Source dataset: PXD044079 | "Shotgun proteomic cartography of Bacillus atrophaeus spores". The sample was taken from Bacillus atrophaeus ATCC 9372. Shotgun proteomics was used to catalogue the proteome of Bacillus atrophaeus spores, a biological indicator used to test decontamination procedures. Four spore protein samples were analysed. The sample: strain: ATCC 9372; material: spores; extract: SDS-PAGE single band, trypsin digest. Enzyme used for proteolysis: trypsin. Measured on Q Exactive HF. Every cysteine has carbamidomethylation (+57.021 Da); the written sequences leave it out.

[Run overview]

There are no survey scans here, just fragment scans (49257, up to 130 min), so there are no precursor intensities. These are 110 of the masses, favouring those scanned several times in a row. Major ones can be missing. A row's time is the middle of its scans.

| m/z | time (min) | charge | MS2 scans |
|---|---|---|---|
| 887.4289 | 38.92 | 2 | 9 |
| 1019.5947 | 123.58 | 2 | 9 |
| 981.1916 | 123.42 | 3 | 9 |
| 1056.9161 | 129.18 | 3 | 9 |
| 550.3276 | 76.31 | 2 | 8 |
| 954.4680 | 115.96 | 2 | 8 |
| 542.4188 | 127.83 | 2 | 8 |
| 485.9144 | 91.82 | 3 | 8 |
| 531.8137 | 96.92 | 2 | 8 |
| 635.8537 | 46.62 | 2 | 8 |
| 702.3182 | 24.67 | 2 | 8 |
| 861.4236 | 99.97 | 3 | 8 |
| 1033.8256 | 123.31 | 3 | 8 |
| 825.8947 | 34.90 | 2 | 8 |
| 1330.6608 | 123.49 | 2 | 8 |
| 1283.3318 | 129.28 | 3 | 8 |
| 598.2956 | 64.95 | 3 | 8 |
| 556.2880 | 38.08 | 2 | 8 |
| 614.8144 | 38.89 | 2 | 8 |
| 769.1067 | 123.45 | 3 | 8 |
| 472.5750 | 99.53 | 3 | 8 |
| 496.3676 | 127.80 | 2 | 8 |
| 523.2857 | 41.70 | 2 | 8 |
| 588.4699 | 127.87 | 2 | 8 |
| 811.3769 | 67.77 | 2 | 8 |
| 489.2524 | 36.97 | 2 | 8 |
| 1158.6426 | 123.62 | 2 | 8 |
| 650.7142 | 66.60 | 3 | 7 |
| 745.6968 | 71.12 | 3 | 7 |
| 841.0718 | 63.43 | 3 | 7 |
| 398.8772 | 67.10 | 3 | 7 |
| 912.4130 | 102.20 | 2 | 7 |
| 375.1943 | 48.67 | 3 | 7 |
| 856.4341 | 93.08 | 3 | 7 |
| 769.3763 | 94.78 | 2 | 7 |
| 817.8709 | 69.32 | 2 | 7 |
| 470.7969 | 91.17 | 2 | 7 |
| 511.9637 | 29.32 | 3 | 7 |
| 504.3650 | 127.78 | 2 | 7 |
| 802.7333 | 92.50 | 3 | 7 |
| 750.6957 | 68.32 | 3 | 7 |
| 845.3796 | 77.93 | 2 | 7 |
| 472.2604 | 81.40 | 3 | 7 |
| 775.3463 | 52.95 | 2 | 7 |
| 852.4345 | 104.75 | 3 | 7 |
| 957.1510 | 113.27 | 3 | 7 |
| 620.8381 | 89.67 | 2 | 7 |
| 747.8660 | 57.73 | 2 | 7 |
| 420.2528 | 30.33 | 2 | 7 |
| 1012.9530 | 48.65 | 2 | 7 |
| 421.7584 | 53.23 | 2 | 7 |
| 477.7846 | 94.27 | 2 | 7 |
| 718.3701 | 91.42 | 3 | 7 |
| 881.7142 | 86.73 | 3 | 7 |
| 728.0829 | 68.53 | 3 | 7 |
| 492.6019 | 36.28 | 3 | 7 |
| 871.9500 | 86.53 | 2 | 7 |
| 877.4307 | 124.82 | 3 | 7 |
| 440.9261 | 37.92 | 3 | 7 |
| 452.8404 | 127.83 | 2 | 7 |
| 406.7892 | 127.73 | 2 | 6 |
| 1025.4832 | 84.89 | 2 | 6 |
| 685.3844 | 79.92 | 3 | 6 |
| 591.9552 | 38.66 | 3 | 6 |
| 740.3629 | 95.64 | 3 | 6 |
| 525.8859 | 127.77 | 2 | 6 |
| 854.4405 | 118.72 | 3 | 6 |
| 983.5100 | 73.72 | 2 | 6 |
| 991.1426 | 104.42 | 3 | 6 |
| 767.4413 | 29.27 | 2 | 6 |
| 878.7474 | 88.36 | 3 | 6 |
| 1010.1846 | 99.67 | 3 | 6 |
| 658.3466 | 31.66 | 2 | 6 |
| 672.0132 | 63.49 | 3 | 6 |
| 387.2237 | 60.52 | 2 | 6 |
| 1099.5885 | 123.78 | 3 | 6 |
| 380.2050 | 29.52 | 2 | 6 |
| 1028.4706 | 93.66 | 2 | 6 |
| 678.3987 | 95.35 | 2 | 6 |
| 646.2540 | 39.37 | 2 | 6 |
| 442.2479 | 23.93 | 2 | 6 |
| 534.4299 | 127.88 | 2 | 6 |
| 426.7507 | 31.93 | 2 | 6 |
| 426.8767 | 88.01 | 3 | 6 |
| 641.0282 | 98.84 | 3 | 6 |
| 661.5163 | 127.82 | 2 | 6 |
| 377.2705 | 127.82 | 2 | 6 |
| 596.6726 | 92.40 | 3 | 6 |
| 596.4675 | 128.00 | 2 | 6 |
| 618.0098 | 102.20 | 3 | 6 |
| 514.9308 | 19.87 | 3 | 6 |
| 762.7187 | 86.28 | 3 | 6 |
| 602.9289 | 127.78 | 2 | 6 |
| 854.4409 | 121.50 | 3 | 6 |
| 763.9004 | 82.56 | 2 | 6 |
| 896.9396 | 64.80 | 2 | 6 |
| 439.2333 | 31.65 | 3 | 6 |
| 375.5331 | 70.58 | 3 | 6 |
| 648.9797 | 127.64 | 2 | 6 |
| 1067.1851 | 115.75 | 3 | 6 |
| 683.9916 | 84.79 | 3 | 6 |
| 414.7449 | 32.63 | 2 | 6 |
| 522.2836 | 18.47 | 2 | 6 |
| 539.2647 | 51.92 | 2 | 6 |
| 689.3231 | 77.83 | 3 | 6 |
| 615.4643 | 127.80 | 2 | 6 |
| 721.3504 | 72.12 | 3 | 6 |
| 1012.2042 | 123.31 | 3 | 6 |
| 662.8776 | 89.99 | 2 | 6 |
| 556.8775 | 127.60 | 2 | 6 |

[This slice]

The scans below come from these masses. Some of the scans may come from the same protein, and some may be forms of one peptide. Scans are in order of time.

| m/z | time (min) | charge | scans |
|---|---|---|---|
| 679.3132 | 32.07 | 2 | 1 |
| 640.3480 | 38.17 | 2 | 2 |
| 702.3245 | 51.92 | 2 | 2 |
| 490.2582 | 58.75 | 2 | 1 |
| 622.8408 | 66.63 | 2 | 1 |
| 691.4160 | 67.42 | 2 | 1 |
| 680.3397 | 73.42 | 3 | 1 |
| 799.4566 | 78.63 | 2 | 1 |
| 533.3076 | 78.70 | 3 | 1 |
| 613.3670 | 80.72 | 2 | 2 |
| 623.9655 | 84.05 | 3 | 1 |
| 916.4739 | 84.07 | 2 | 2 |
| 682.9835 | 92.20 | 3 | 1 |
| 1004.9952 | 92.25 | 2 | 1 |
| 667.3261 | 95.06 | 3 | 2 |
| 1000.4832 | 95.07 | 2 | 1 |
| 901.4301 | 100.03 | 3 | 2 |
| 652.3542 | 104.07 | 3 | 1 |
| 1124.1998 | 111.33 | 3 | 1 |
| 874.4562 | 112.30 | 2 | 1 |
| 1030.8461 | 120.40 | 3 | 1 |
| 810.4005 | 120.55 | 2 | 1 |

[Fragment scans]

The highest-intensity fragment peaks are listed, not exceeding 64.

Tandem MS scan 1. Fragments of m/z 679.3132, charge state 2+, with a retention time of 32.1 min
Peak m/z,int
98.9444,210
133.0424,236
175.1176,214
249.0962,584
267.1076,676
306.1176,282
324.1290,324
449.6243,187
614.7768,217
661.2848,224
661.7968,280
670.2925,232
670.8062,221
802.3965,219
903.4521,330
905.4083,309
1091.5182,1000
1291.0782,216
Peaks accounted for:
- y1, 175.1176
- y7, 802.3965
- y8, 903.4521
- y10, 1091.5182
- b2, 267.1076
- b3, 324.1290
- b2-18, 249.0962
- b3-18, 306.1176
- precursor-17^2, 670.8062
Top candidate: EHGMTAEEINAR
Confidence: high, 90%
Alternatives: none found
From: tRNA uridine(34) hydroxylase (trhO, A0ABN3ZL41)

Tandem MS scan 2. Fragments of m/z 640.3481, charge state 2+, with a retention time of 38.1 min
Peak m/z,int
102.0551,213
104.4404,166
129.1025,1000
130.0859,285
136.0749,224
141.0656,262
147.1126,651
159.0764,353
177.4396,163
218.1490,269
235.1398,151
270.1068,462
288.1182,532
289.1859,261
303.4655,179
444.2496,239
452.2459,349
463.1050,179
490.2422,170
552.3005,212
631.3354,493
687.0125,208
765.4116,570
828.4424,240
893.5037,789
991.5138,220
Peaks accounted for:
- y1, 147.1126
- y2, 218.1490
- y3, 289.1859
- y4, 452.2459
- y7, 765.4116
- y8, 893.5037
- b2, 159.0764
- b3, 288.1182
- b8, 828.4424
- b9, 991.5138
- y1-18, 129.1025
- y1-17, 130.0859
- y10-18^2, 552.3005
- b2-18, 141.0656
- b3-18, 270.1068
- precursor-18^2, 631.3354
- imm(E), 102.0551
- imm(Y), 136.0749
Top candidate: GTEVKEAIYAAK
Confidence: very high, 99%
Alternatives: none found
From: pyridoxal kinase (BATR1942_16900, A0ABM5M2L7)

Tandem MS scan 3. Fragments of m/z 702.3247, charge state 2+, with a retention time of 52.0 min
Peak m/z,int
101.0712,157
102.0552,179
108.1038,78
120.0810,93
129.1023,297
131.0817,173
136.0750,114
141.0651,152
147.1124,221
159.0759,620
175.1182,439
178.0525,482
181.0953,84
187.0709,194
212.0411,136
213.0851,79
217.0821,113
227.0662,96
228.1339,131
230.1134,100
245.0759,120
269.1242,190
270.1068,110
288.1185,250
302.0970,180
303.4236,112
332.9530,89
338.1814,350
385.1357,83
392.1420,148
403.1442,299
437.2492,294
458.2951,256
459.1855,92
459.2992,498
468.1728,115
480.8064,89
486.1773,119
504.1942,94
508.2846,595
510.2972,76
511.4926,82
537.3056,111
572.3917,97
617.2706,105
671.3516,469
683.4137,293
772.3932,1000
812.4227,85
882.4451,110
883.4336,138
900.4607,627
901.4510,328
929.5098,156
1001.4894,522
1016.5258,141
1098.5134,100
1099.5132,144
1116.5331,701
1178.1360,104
Peaks accounted for:
- y1, 175.1182
- y2, 338.1814
- y3, 437.2492
- y4, 508.2846
- y5, 671.3516
- y6, 772.3932
- y7, 900.4607
- y8, 1001.4894
- y9, 1116.5331
- b2, 159.0759
- b3, 288.1185
- b4, 403.1442
- b5, 504.1942
- y7-18, 882.4451
- y7-17, 883.4336
- y9-18, 1098.5134
- y9-17, 1099.5132
- b2-18, 141.0651
- b3-18, 270.1068
- b4-18, 385.1357
- b5-18, 486.1773
- a2, 131.0817
- internal GE, 187.0709
- internal DT, 217.0821
- internal ED-18, 227.0662
- internal TQ, 230.1134
- internal ED, 245.0759
- internal GED, 302.0970
- imm(Q), 101.0712
- imm(E), 102.0552
- imm(Y), 136.0750
Top candidate: TGEDTQTYAVYR
Confidence: very high, 99%
Alternatives: none found
From: Acyl-CoA ligase (BATR1942_20805, A0ABM5M4F2)

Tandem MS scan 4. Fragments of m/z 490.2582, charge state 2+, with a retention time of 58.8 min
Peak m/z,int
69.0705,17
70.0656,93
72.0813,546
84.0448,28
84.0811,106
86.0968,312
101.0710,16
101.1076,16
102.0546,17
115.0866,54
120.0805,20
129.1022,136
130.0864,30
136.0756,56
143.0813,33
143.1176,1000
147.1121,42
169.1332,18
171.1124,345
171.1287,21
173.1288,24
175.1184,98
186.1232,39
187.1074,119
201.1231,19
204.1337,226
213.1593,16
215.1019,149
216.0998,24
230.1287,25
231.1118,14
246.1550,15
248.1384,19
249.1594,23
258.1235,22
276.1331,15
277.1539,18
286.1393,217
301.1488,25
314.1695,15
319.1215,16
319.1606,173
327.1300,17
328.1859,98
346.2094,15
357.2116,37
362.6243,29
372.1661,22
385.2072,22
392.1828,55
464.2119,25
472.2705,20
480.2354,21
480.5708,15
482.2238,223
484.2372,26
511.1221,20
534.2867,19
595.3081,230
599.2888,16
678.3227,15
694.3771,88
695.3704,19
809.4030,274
Peaks accounted for:
- y1, 147.1121
- y2, 204.1337
- y3, 319.1606
- y4, 482.2238
- y5, 595.3081
- y6, 694.3771
- y7, 809.4030
- b2, 171.1124
- b3, 286.1393
- b4, 385.2072
- y1-18, 129.1022
- y1-17, 130.0864
- y2-18, 186.1232
- y2-17, 187.1074
- y3-18, 301.1488
- y4-18, 464.2119
- a2, 143.1176
- a4, 357.2116
- internal VL, 213.1593
- internal VD, 215.1019
- internal LY-28, 249.1594
- internal LY, 277.1539
- internal VDV, 314.1695
- internal DVL, 328.1859
- internal LYD, 392.1828
- imm(V), 72.0813
- imm(K-17), 84.0811
- imm(L/I), 86.0968
- imm(K), 101.1076
- imm(Y), 136.0756
Top candidate: AVDVLYDGK
Confidence: very high, 99%
Alternatives: none found
From: pyridoxal kinase (BATR1942_16900, A0ABM5M2L7)

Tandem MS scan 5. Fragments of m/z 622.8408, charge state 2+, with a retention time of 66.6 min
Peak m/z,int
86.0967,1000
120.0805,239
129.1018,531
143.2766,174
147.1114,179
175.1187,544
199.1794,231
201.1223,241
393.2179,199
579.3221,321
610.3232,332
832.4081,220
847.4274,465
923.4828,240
Peaks accounted for:
- y1, 175.1187
- y3, 393.2179
- y7, 847.4274
- b6, 610.3232
- b9, 923.4828
- imm(L/I), 86.0967
- imm(F), 120.0805
Top candidate: GAIRPDIEAFR
Confidence: very high, 99%
Alternatives: none found
From: tRNA uridine(34) hydroxylase (trhO, A0ABN3ZL41)

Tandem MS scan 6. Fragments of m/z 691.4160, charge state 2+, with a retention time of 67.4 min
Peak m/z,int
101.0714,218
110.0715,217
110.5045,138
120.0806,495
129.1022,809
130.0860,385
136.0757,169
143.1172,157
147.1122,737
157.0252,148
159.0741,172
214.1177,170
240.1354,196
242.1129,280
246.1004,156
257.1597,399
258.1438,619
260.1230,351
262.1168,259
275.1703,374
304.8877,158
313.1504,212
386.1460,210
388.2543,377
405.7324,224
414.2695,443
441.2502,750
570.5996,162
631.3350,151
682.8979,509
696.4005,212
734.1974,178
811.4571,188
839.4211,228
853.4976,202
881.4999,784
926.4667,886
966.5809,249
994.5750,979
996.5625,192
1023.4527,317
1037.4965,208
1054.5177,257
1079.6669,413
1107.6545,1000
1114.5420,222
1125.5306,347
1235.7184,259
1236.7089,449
Peaks accounted for:
- y1, 147.1122
- y2, 275.1703
- y3, 388.2543
- b7^2, 405.7324
- b8, 881.4999
- b8^2, 441.2502
- b9, 994.5750
- b10, 1107.6545
- b11, 1235.7184
- y1-18, 129.1022
- y1-17, 130.0860
- y2-18, 257.1597
- y2-17, 258.1438
- a8, 853.4976
- a9, 966.5809
- a10, 1079.6669
- precursor-17^2, 682.8979
- imm(Q), 101.0714
Top candidate: RINQLANALLQK
Confidence: high, 90%
Alternatives: none found
From: Acyl-CoA ligase (BATR1942_20805, A0ABM5M4F2)

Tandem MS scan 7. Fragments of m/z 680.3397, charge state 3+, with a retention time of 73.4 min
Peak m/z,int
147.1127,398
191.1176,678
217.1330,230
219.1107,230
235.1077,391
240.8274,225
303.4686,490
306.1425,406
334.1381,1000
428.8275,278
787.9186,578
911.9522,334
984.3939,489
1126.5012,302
Peaks accounted for:
- y1, 147.1127
- y14^2, 787.9186
- b2, 219.1107
- b3, 334.1381
- a2, 191.1176
- a3, 306.1425
Top candidate: FADMPFKIDEASGHAFKK
Confidence: low, 60%
Alternatives: none found
From: tRNA uridine(34) hydroxylase (trhO, A0ABN3ZL41), if the peptide is right

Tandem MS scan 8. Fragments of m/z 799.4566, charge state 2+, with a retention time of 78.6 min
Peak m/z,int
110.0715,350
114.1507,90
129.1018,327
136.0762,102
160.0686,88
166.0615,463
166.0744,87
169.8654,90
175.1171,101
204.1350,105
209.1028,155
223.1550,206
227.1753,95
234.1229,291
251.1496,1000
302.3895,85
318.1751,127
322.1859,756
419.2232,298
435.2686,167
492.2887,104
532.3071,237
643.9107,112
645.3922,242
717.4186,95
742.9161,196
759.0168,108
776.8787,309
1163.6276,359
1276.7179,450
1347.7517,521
Peaks accounted for:
- y2, 204.1350
- y4, 318.1751
- y5, 419.2232
- y6, 532.3071
- y7, 645.3922
- y12, 1163.6276
- y13, 1276.7179
- y14, 1347.7517
- y15^2, 742.9161
- b2, 251.1496
- b3, 322.1859
- b4, 435.2686
- b5, 492.2887
- y1-18, 129.1018
- a2, 223.1550
- internal HA, 209.1028
- internal LI, 227.1753
- imm(H), 110.0715
- imm(Y), 136.0762
Top candidate: IHALGAQYVLITGGGK
Confidence: very high, 99%
Alternatives: none found
From: pyridoxal kinase (BATR1942_16900, A0ABM5M2L7)

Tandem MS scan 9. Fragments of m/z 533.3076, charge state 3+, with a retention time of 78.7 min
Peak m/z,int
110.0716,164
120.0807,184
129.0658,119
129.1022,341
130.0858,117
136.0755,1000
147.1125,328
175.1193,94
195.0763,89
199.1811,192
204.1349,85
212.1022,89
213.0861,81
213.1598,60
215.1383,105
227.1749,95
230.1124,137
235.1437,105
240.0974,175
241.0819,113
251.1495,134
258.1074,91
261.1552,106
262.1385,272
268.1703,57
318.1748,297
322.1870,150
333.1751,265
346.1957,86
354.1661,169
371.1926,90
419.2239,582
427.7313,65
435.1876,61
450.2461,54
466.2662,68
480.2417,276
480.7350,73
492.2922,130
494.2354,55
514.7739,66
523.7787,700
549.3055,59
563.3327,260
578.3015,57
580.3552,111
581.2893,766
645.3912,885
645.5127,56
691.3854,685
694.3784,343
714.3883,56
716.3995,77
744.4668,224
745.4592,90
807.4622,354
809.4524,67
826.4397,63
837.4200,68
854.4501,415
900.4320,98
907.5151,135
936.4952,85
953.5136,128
Same neutral mass as scan 8, in a different charge state and at about the same time. Recurring here: scan 8's b2, b3, b5, y2, y4, y5 and y7.
Peaks accounted for:
- y1, 147.1125
- y2, 204.1349
- y3, 261.1552
- y4, 318.1748
- y5, 419.2239
- y7, 645.3912
- y8, 744.4668
- y9, 907.5151
- b2, 251.1495
- b3, 322.1870
- b5, 492.2922
- b6, 563.3327
- b7, 691.3854
- b7^2, 346.1957
- b8, 854.4501
- b8^2, 427.7313
- b9, 953.5136
- y1-18, 129.1022
- y1-17, 130.0858
- b8-17, 837.4200
- b9-17, 936.4952
- internal GA, 129.0658
- internal LI-28, 199.1811
- internal VL, 213.1598
- internal IT, 215.1383
- internal LI, 227.1749
- imm(H), 110.0716
- imm(Y), 136.0755
Top candidate: IHALGAQYVLITGGGK
Confidence: very high, 99%
Alternatives: none found
From: pyridoxal kinase (BATR1942_16900, A0ABM5M2L7)

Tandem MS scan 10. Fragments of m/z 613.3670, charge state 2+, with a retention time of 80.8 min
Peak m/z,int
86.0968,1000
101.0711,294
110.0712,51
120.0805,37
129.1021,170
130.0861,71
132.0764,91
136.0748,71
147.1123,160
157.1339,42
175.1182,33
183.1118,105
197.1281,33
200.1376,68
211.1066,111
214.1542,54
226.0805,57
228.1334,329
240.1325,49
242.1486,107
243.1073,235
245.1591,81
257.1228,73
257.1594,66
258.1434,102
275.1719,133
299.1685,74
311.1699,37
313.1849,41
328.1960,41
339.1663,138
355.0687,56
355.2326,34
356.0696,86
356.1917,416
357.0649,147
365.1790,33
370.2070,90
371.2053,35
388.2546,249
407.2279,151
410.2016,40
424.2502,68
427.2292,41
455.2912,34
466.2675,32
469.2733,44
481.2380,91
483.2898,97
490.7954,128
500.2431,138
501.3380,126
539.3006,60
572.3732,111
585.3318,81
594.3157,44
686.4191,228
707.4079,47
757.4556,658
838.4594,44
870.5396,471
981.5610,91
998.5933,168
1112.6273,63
Compared with scan 6, this peptide measures about 156.10 Da lighter. The peaks in common include scan 6's y1, y2 and y3.
Peaks accounted for:
- y1, 147.1123
- y2, 275.1719
- y3, 388.2546
- y4, 501.3380
- y5, 572.3732
- y6, 686.4191
- y7, 757.4556
- y8, 870.5396
- y9, 998.5933
- y10, 1112.6273
- b2, 228.1334
- b3, 356.1917
- b4, 469.2733
- y1-18, 129.1021
- y1-17, 130.0861
- y2-18, 257.1594
- y2-17, 258.1434
- y9-17, 981.5610
- b2-17, 211.1066
- b3-17, 339.1663
- a2, 200.1376
- a3, 328.1960
- internal QL-28, 214.1542
- internal QL, 242.1486
- internal NQ, 243.1073
- internal ANA, 257.1228
- internal LAN, 299.1685
- internal QLA, 313.1849
- internal LLQ, 355.2326
- internal LANA, 370.2070
- internal NQLA, 427.2292
- imm(L/I), 86.0968
- imm(Q), 101.0711
Top candidate: INQLANALLQK
Confidence: very high, 99%
Alternatives: none found
From: Acyl-CoA ligase (BATR1942_20805, A0ABM5M4F2)

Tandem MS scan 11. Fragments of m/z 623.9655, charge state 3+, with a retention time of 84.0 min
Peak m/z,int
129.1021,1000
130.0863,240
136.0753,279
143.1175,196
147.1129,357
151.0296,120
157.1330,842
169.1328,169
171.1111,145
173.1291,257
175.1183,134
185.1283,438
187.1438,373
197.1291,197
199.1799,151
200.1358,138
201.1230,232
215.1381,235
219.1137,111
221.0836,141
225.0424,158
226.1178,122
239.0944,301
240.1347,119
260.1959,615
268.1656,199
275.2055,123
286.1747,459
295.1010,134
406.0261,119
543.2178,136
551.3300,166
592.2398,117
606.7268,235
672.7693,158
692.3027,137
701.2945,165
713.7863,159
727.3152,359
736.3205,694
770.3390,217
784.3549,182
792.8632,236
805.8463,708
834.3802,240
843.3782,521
Peaks accounted for:
- y1, 147.1129
- y2, 260.1959
- y16^2, 736.3205
- y17^2, 792.8632
- y18^2, 843.3782
- b2, 185.1283
- b3, 286.1747
- y1-18, 129.1021
- y1-17, 130.0863
- y16-18^2, 727.3152
- y17-17^2, 784.3549
- y18-18^2, 834.3802
- b3-18, 268.1656
- a2, 157.1330
- internal GI-28, 143.1175
- internal GI, 171.1111
- internal LT-28, 187.1438
- internal LT-18, 197.1291
- internal LT, 215.1381
Top candidate: ALTIAGSDSSGGAGIQADLK, carrying a calcium ion in place of two protons (+37.947 Da) at an undetermined site
Confidence: low, 40%
Alternatives: none found
From: pyridoxal kinase (BATR1942_16900, A0ABM5M2L7), if the peptide is right

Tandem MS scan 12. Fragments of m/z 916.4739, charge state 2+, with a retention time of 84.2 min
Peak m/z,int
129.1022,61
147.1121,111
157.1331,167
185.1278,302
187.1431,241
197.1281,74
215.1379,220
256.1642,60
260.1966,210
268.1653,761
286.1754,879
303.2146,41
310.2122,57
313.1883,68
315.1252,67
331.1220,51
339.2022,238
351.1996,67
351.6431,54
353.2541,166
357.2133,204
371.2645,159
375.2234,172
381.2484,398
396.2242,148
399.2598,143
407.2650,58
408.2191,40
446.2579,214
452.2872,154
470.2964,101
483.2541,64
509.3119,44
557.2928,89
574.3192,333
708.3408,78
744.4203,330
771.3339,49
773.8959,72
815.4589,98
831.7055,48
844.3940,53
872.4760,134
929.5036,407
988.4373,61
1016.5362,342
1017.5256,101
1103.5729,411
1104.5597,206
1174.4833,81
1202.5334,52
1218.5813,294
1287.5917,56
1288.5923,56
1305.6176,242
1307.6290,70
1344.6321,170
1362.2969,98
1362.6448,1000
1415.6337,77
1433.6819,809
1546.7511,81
Peaks accounted for:
- y1, 147.1121
- y2, 260.1966
- y3, 375.2234
- y4, 446.2579
- y5, 574.3192
- y7, 744.4203
- y8, 815.4589
- y9, 872.4760
- y10, 929.5036
- y11, 1016.5362
- y12, 1103.5729
- y13, 1218.5813
- y14, 1305.6176
- y15, 1362.6448
- y16, 1433.6819
- y17, 1546.7511
- y17^2, 773.8959
- b2, 185.1278
- b3, 286.1754
- b4, 399.2598
- b5, 470.2964
- y1-18, 129.1022
- y3-18, 357.2133
- y5-17, 557.2928
- y14-17, 1288.5923
- y15-18, 1344.6321
- y16-18^2, 708.3408
- b3-18, 268.1653
- b4-18, 381.2484
- b5-18, 452.2872
- b6-18, 509.3119
- a2, 157.1331
- a4, 371.2645
- internal LT-28, 187.1431
- internal LT-18, 197.1281
- internal LT, 215.1379
- internal IQA, 313.1883
- internal AGSD, 331.1220
Top candidate: ALTIAGSDSSGGAGIQADLK
Confidence: very high, 99%
Alternatives: none found
From: pyridoxal kinase (BATR1942_16900, A0ABM5M2L7)

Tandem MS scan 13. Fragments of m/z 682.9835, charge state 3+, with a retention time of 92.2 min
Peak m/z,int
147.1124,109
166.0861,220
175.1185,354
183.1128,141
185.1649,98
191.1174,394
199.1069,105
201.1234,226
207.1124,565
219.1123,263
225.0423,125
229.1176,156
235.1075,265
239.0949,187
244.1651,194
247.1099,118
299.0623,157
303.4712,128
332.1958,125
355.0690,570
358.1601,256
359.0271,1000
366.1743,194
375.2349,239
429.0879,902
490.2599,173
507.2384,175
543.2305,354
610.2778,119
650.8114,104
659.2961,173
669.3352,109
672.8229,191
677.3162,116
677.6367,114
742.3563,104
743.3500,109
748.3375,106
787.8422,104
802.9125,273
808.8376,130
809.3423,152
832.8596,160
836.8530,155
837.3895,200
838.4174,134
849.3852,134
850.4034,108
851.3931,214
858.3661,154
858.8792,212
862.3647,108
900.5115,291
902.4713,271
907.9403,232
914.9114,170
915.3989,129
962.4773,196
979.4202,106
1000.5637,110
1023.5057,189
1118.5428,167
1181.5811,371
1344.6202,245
Peaks accounted for:
- y1, 175.1185
- y3, 375.2349
- y4, 490.2599
- y6, 748.3375
- y7, 849.3852
- y8, 962.4773
- y14^2, 808.8376
- y15^2, 858.3661
- y16^2, 914.9114
- y16^3, 610.2778
- b2, 219.1123
- b3, 332.1958
- a2, 191.1174
- precursor-17^3, 677.3162
- y14^2 13C, 809.3423
Top candidate: AFIVTNGTQDLTEEDVTR with a potassium ion in place of a proton (+37.956 Da); the site is not settled
Confidence: high, 90%
Alternatives: none found
From: Acyl-CoA ligase (BATR1942_20805, A0ABM5M4F2)

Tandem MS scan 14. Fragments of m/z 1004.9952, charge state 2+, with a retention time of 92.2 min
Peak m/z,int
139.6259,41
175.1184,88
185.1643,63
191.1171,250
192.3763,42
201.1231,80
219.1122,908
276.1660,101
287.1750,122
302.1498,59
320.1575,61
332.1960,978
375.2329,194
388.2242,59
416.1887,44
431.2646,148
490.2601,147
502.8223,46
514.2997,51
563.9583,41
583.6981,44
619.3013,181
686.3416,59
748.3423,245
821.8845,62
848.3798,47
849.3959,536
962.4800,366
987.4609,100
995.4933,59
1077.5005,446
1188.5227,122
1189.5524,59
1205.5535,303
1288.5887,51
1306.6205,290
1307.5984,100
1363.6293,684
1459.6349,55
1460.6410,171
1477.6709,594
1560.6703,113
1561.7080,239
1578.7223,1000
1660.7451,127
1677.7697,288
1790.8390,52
Relative to scan 13, the neutral mass is about 37.95 Da lighter. Shared peaks include that scan's b2, b3, y1, y3, y4, y6, y7 and y8.
Peaks accounted for:
- y1, 175.1184
- y2, 276.1660
- y3, 375.2329
- y4, 490.2601
- y5, 619.3013
- y6, 748.3423
- y7, 849.3959
- y8, 962.4800
- y9, 1077.5005
- y10, 1205.5535
- y11, 1306.6205
- y12, 1363.6293
- y13, 1477.6709
- y14, 1578.7223
- y15, 1677.7697
- b2, 219.1122
- b3, 332.1960
- b4, 431.2646
- y10-17, 1188.5227
- y11-18, 1288.5887
- y13-17, 1460.6410
- y14-17, 1561.7080
- y15-17, 1660.7451
- b5-18, 514.2997
- b7-17, 686.3416
- a2, 191.1171
- internal VT, 201.1231
Top candidate: AFIVTNGTQDLTEEDVTR
Confidence: very high, 99%
Alternatives: none found
From: Acyl-CoA ligase (BATR1942_20805, A0ABM5M4F2)

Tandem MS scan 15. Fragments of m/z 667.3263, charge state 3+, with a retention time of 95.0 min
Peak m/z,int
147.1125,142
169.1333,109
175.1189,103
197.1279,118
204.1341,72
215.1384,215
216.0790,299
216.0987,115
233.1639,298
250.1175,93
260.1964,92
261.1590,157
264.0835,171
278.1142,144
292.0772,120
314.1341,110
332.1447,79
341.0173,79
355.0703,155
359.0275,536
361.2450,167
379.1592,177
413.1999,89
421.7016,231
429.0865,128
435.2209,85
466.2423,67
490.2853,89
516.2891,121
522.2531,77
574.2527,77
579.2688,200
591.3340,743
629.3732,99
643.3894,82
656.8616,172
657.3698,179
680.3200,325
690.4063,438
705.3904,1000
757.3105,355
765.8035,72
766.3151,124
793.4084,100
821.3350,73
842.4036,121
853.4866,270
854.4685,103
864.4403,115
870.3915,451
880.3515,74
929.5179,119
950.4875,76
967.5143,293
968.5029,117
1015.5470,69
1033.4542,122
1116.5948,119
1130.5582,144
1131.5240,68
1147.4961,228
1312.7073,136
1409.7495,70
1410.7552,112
Peaks accounted for:
- y1, 147.1125
- y2, 260.1964
- y3, 361.2450
- y4, 490.2853
- y5, 591.3340
- y6, 690.4063
- y8, 967.5143
- y9, 1130.5582
- b2, 292.0772
- b7, 757.3105
- b7^2, 379.1592
- b8, 870.3915
- b9, 1033.4542
- b10, 1147.4961
- b10^2, 574.2527
- y8-17, 950.4875
- a2, 264.0835
- a8, 842.4036
- internal TET-18, 314.1341
- internal TET, 332.1447
Top candidate: CMLTHGGIYNYVTETIK
Confidence: very high, 99%
Alternatives: none found
From: Acyl-CoA ligase (BATR1942_20805, A0ABM5M4F2)

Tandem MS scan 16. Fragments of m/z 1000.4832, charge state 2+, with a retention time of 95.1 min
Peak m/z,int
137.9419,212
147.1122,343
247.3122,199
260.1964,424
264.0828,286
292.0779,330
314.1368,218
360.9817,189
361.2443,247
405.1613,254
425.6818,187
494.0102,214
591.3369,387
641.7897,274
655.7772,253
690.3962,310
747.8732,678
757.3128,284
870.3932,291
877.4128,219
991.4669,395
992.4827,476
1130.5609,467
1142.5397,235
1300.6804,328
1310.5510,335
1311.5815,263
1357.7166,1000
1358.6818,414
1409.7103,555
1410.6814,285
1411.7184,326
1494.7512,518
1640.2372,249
Same neutral mass as scan 15, at another charge and at about the same time. Recurring here: that scan's b7, b8, y1, y2, y3, y5, y6 and y9.
Peaks accounted for:
- y1, 147.1122
- y2, 260.1964
- y3, 361.2443
- y5, 591.3369
- y6, 690.3962
- y9, 1130.5609
- y11, 1300.6804
- y12, 1357.7166
- y13, 1494.7512
- y13^2, 747.8732
- b2, 292.0779
- b3, 405.1613
- b7, 757.3128
- b8, 870.3932
- b11, 1310.5510
- b11^2, 655.7772
- a2, 264.0828
- precursor-18^2, 991.4669
Top candidate: CMLTHGGIYNYVTETIK
Confidence: very high, 99%
Alternatives: none found
From: Acyl-CoA ligase (BATR1942_20805, A0ABM5M4F2)

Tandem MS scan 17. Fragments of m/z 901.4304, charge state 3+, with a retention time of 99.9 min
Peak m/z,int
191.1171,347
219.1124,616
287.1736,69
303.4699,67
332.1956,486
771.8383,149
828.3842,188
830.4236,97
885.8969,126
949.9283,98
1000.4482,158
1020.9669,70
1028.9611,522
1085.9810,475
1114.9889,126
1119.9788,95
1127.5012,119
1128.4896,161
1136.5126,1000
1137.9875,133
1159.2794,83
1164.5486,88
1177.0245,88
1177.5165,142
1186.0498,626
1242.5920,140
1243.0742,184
Against scan 13, this peptide measures about 655.34 Da heavier. Shared peaks include scan 13's b2 and b3. Shifted by that mass, divided by the ion's charge: scan 13's y14^2 to 1136.5126 (y19^2 here), y15^2 to 1186.0498 (y20^2 here), y16^2 to 1242.5920 (y21^2 here).
Peaks accounted for:
- y12^2, 771.8383
- y13^2, 828.3842
- y14^2, 885.8969
- y15^2, 949.9283
- y16^2, 1000.4482
- y17^2, 1028.9611
- y18^2, 1085.9810
- y19^2, 1136.5126
- y20^2, 1186.0498
- y21^2, 1242.5920
- b2, 219.1124
- b3, 332.1956
- y19-18^2, 1127.5012
- y20-18^2, 1177.0245
- y20-17^2, 1177.5165
- a2, 191.1171
Top candidate: AFIVTNGTQDLTEEDVTRFCTER
Confidence: high, 90%
Alternatives: none found
From: Acyl-CoA ligase (BATR1942_20805, A0ABM5M4F2)

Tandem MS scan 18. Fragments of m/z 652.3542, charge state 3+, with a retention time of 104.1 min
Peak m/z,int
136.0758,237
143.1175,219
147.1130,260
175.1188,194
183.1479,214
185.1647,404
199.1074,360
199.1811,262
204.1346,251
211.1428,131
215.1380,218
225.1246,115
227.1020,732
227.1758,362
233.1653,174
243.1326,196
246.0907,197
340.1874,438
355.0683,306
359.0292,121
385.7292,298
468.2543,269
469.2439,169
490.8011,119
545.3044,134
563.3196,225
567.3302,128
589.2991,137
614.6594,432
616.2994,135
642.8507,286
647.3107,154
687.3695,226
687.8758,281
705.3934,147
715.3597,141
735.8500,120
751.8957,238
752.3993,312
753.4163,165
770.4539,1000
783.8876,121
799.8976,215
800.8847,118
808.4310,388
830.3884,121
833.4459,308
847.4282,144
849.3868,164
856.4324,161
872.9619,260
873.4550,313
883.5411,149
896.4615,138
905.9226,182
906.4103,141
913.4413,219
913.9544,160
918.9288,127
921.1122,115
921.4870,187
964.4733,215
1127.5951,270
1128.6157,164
Peaks accounted for:
- y1, 147.1130
- y2, 204.1346
- y5, 545.3044
- y7, 770.4539
- y7^2, 385.7292
- y8, 883.5411
- y10, 1127.5951
- y12^2, 687.3695
- y13^2, 751.8957
- y14^2, 808.4310
- y15^2, 872.9619
- y16^2, 921.4870
- y16^3, 614.6594
- b2, 211.1428
- b3, 340.1874
- y7-17, 753.4163
- b16-17^2, 896.4615
- a2, 183.1479
- internal PEIEF, 616.2994
- y12^2 13C, 687.8758
- y13^2 13C, 752.3993
Top candidate: IPEIEFVDELPKNNLGK
Confidence: very high, 99%
Alternatives: none found
From: Acyl-CoA ligase (BATR1942_20805, A0ABM5M4F2)

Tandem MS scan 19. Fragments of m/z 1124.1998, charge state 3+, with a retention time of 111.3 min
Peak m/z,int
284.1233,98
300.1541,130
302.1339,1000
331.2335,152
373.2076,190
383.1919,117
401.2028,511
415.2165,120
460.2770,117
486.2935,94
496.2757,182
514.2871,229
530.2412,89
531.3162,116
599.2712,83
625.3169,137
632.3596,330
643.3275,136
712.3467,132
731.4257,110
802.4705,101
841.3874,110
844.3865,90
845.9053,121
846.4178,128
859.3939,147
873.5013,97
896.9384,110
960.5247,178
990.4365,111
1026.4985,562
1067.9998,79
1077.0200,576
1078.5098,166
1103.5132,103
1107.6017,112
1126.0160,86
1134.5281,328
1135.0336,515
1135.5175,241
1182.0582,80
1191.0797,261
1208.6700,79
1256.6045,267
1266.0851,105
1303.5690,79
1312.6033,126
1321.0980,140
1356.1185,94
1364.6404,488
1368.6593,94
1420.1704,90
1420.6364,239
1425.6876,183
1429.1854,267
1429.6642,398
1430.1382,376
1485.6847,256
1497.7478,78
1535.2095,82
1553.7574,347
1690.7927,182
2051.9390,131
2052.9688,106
Peaks accounted for:
- y3, 331.2335
- y4, 460.2770
- y5, 531.3162
- y6, 632.3596
- y7, 731.4257
- y8, 802.4705
- y9, 873.5013
- y10, 960.5247
- y11, 1107.6017
- y12, 1208.6700
- y13, 1368.6593
- y14, 1425.6876
- y16, 1553.7574
- y17, 1690.7927
- y17^2, 845.9053
- y20^2, 1026.4985
- y21^2, 1077.0200
- y22^2, 1134.5281
- y23^2, 1191.0797
- y24^2, 1256.6045
- y25^2, 1321.0980
- y26^2, 1364.6404
- y28^2, 1485.6847
- y29^2, 1535.2095
- b3, 302.1339
- b4, 401.2028
- b5, 514.2871
- b6, 643.3275
- b8, 859.3939
- b9, 990.4365
- b10, 1103.5132
- b27^2, 1420.6364
- y21-18^2, 1067.9998
- y22-17^2, 1126.0160
- y23-18^2, 1182.0582
- y25-17^2, 1312.6033
- y26-17^2, 1356.1185
- y27-18^2, 1420.1704
- b3-18, 284.1233
- b4-18, 383.1919
- b5-18, 496.2757
- b6-18, 625.3169
- b7-18, 712.3467
- b8-18, 841.3874
- a4, 373.2076
- a5, 486.2935
- internal AEV, 300.1541
- internal TAEL, 415.2165
- y22^2 13C, 1135.0336
Top candidate: TAEVLESEMIDTPYTHGAGCTFSAAVTAELAK
Confidence: very high, 99%
Alternatives: none found
From: pyridoxal kinase (BATR1942_16900, A0ABM5M2L7)

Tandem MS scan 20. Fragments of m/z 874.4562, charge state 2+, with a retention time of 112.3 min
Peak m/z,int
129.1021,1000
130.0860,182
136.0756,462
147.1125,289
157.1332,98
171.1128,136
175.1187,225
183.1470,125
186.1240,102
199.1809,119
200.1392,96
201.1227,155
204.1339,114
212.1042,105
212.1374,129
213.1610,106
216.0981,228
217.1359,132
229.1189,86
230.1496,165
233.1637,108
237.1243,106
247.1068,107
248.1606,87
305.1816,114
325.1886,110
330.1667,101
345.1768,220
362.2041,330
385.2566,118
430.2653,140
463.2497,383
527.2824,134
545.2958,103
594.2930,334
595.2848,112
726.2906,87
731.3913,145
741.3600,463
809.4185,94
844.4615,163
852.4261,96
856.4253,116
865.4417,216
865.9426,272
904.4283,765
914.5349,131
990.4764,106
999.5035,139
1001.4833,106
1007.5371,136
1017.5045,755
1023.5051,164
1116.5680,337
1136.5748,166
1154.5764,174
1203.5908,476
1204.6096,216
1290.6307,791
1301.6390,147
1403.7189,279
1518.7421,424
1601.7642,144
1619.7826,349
Peaks accounted for:
- y1, 147.1125
- y2, 248.1606
- y3, 305.1816
- y4, 362.2041
- y5, 463.2497
- y6, 594.2930
- y7, 741.3600
- y8, 904.4283
- y9, 1017.5045
- y10, 1116.5680
- y11, 1203.5908
- y12, 1290.6307
- y13, 1403.7189
- y14, 1518.7421
- y15, 1619.7826
- b2, 230.1496
- b3, 345.1768
- b5, 545.2958
- b7, 731.3913
- b8, 844.4615
- b9, 1007.5371
- b15, 1601.7642
- y1-18, 129.1021
- y1-17, 130.0860
- y9-18, 999.5035
- b2-18, 212.1374
- b5-18, 527.2824
- precursor-18^2, 865.4417
- precursor-17^2, 865.9426
- internal LS, 201.1227
- internal VL, 213.1610
- internal TGG, 216.0981
- internal DL, 229.1189
- internal TDL, 330.1667
- imm(Y), 136.0756
Top candidate: KTDLSSVLYFMTGGTK
Confidence: high, 90%
Alternatives: none found
From: Acyl-CoA ligase (BATR1942_20805, A0ABM5M4F2)

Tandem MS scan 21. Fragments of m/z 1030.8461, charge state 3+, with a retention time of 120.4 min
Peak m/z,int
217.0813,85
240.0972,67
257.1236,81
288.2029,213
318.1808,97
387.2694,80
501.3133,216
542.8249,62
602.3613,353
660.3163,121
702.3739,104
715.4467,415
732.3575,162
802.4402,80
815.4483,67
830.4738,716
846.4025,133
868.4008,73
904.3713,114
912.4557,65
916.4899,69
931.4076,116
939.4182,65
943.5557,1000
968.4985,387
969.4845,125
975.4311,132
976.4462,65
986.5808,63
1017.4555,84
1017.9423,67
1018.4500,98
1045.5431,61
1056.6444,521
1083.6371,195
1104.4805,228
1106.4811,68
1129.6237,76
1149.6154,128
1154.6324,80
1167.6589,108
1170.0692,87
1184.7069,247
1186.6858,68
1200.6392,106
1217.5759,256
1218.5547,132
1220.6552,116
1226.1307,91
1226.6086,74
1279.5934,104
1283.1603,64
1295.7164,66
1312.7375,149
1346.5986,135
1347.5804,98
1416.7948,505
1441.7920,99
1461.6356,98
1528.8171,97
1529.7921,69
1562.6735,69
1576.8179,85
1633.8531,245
Peaks accounted for:
- y2, 288.2029
- y3, 387.2694
- y4, 501.3133
- y5, 602.3613
- y6, 715.4467
- y7, 830.4738
- y8, 943.5557
- y9, 1056.6444
- y10, 1184.7069
- y11, 1312.7375
- y12, 1441.7920
- y13, 1528.8171
- y14^2, 815.4483
- b6, 660.3163
- b7, 846.4025
- b8, 975.4311
- b9, 1104.4805
- b10, 1217.5759
- b11, 1346.5986
- b12, 1461.6356
- b13, 1562.6735
- b17^2, 1017.9423
- y10-17, 1167.6589
- y11-17, 1295.7164
- internal DT, 217.0813
- internal QQ, 257.1236
- b17^2 13C, 1018.4500
Top candidate: TVSDKEWEEIEDTSEQQILDLTNVIR
Confidence: very high, 99%
Alternatives: none found
From: CAP domain-containing protein (BATR1942_05255, A0ABN3Z8U8)

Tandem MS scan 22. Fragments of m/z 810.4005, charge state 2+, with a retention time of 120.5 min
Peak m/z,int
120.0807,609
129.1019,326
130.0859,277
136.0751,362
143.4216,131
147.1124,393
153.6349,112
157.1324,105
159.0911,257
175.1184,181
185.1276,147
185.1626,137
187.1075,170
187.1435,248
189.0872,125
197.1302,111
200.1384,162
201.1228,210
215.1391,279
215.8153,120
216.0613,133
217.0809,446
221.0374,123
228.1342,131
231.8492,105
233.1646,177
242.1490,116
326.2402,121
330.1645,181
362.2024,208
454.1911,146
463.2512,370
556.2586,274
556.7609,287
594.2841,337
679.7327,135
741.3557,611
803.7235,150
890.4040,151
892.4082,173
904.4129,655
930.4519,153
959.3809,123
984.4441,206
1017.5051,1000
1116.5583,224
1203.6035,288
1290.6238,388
Compared with scan 20, this peptide measures about 128.11 Da lighter. Recurring here: scan 20's y5, y6, y7, y8, y9, y10, y11 and y12.
Peaks accounted for:
- y1, 147.1124
- y4, 362.2024
- y5, 463.2512
- y6, 594.2841
- y7, 741.3557
- y8, 904.4129
- y9, 1017.5051
- y10, 1116.5583
- y11, 1203.6035
- y12, 1290.6238
- b2, 217.0809
- b3, 330.1645
- y1-18, 129.1019
- y1-17, 130.0859
- a2, 189.0872
- internal SV, 187.1075
- internal LS, 201.1228
- imm(F), 120.0807
- imm(Y), 136.0751
Top candidate: TDLSSVLYFMTGGTK
Confidence: very high, 99%
Alternatives: none found
From: Acyl-CoA ligase (BATR1942_20805, A0ABM5M4F2)

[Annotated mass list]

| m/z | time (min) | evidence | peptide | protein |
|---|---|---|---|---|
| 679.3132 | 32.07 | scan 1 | EHGMTAEEINAR | trhO |
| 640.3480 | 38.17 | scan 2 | GTEVKEAIYAAK | pyridoxal kinase (A0ABM5M2L7) |
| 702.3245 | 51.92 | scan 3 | TGEDTQTYAVYR | Acyl-CoA ligase (A0ABM5M4F2) |
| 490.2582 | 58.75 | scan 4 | AVDVLYDGK | pyridoxal kinase (A0ABM5M2L7) |
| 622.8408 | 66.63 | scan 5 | GAIRPDIEAFR | trhO |
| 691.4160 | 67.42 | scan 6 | RINQLANALLQK | Acyl-CoA ligase (A0ABM5M4F2) |
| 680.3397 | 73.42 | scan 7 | FADMPFKIDEASGHAFKK (uncertain) | trhO, if the peptide is right |
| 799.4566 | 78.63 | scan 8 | IHALGAQYVLITGGGK | pyridoxal kinase (A0ABM5M2L7) |
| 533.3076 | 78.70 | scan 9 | IHALGAQYVLITGGGK | pyridoxal kinase (A0ABM5M2L7) |
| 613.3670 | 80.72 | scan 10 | INQLANALLQK | Acyl-CoA ligase (A0ABM5M4F2) |
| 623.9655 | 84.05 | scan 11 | ALTIAGSDSSGGAGIQADLK with a calcium ion in place of two protons (+37.947 Da) (unlocalised) (only a guess) | pyridoxal kinase (A0ABM5M2L7), if the peptide is right |
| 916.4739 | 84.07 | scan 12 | ALTIAGSDSSGGAGIQADLK | pyridoxal kinase (A0ABM5M2L7) |
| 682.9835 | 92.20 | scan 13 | AFIVTNGTQDLTEEDVTR with a potassium ion in place of a proton (+37.956 Da) (unlocalised) | Acyl-CoA ligase (A0ABM5M4F2) |
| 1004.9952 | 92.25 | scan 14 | AFIVTNGTQDLTEEDVTR | Acyl-CoA ligase (A0ABM5M4F2) |
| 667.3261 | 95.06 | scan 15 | CMLTHGGIYNYVTETIK | Acyl-CoA ligase (A0ABM5M4F2) |
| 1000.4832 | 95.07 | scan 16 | CMLTHGGIYNYVTETIK | Acyl-CoA ligase (A0ABM5M4F2) |
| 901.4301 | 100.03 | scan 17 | AFIVTNGTQDLTEEDVTRFCTER | Acyl-CoA ligase (A0ABM5M4F2) |
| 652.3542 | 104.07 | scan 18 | IPEIEFVDELPKNNLGK | Acyl-CoA ligase (A0ABM5M4F2) |
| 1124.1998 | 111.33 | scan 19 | TAEVLESEMIDTPYTHGAGCTFSAAVTAELAK | pyridoxal kinase (A0ABM5M2L7) |
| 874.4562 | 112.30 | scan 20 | KTDLSSVLYFMTGGTK | Acyl-CoA ligase (A0ABM5M4F2) |
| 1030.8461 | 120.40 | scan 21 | TVSDKEWEEIEDTSEQQILDLTNVIR | CAP domain-containing protein (A0ABN3Z8U8) |
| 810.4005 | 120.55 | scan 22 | TDLSSVLYFMTGGTK | Acyl-CoA ligase (A0ABM5M4F2) |

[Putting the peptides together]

- Scans 1 and 5: 2 peptides of tRNA uridine(34) hydroxylase (trhO, A0ABN3ZL41). These scans cover residues 147-157 and 298-309 of its 322 residues. Scan 7 may belong here too.
- Scans 2, 4, 8, 9, 12 and 19: 5 peptides of pyridoxal kinase (BATR1942_16900, A0ABM5M2L7). These scans cover residues 6-25, 167-182 and 188-240 of its 270 residues. Scan 11 may belong here too.
- Scans 3, 6, 10, 13, 14, 15, 16, 17, 18, 20 and 22: 9 peptides of Acyl-CoA ligase (BATR1942_20805, A0ABM5M4F2). These scans cover residues 23-34, 36-47, 176-192, 268-283, 446-468 and 474-490 of its 503 residues.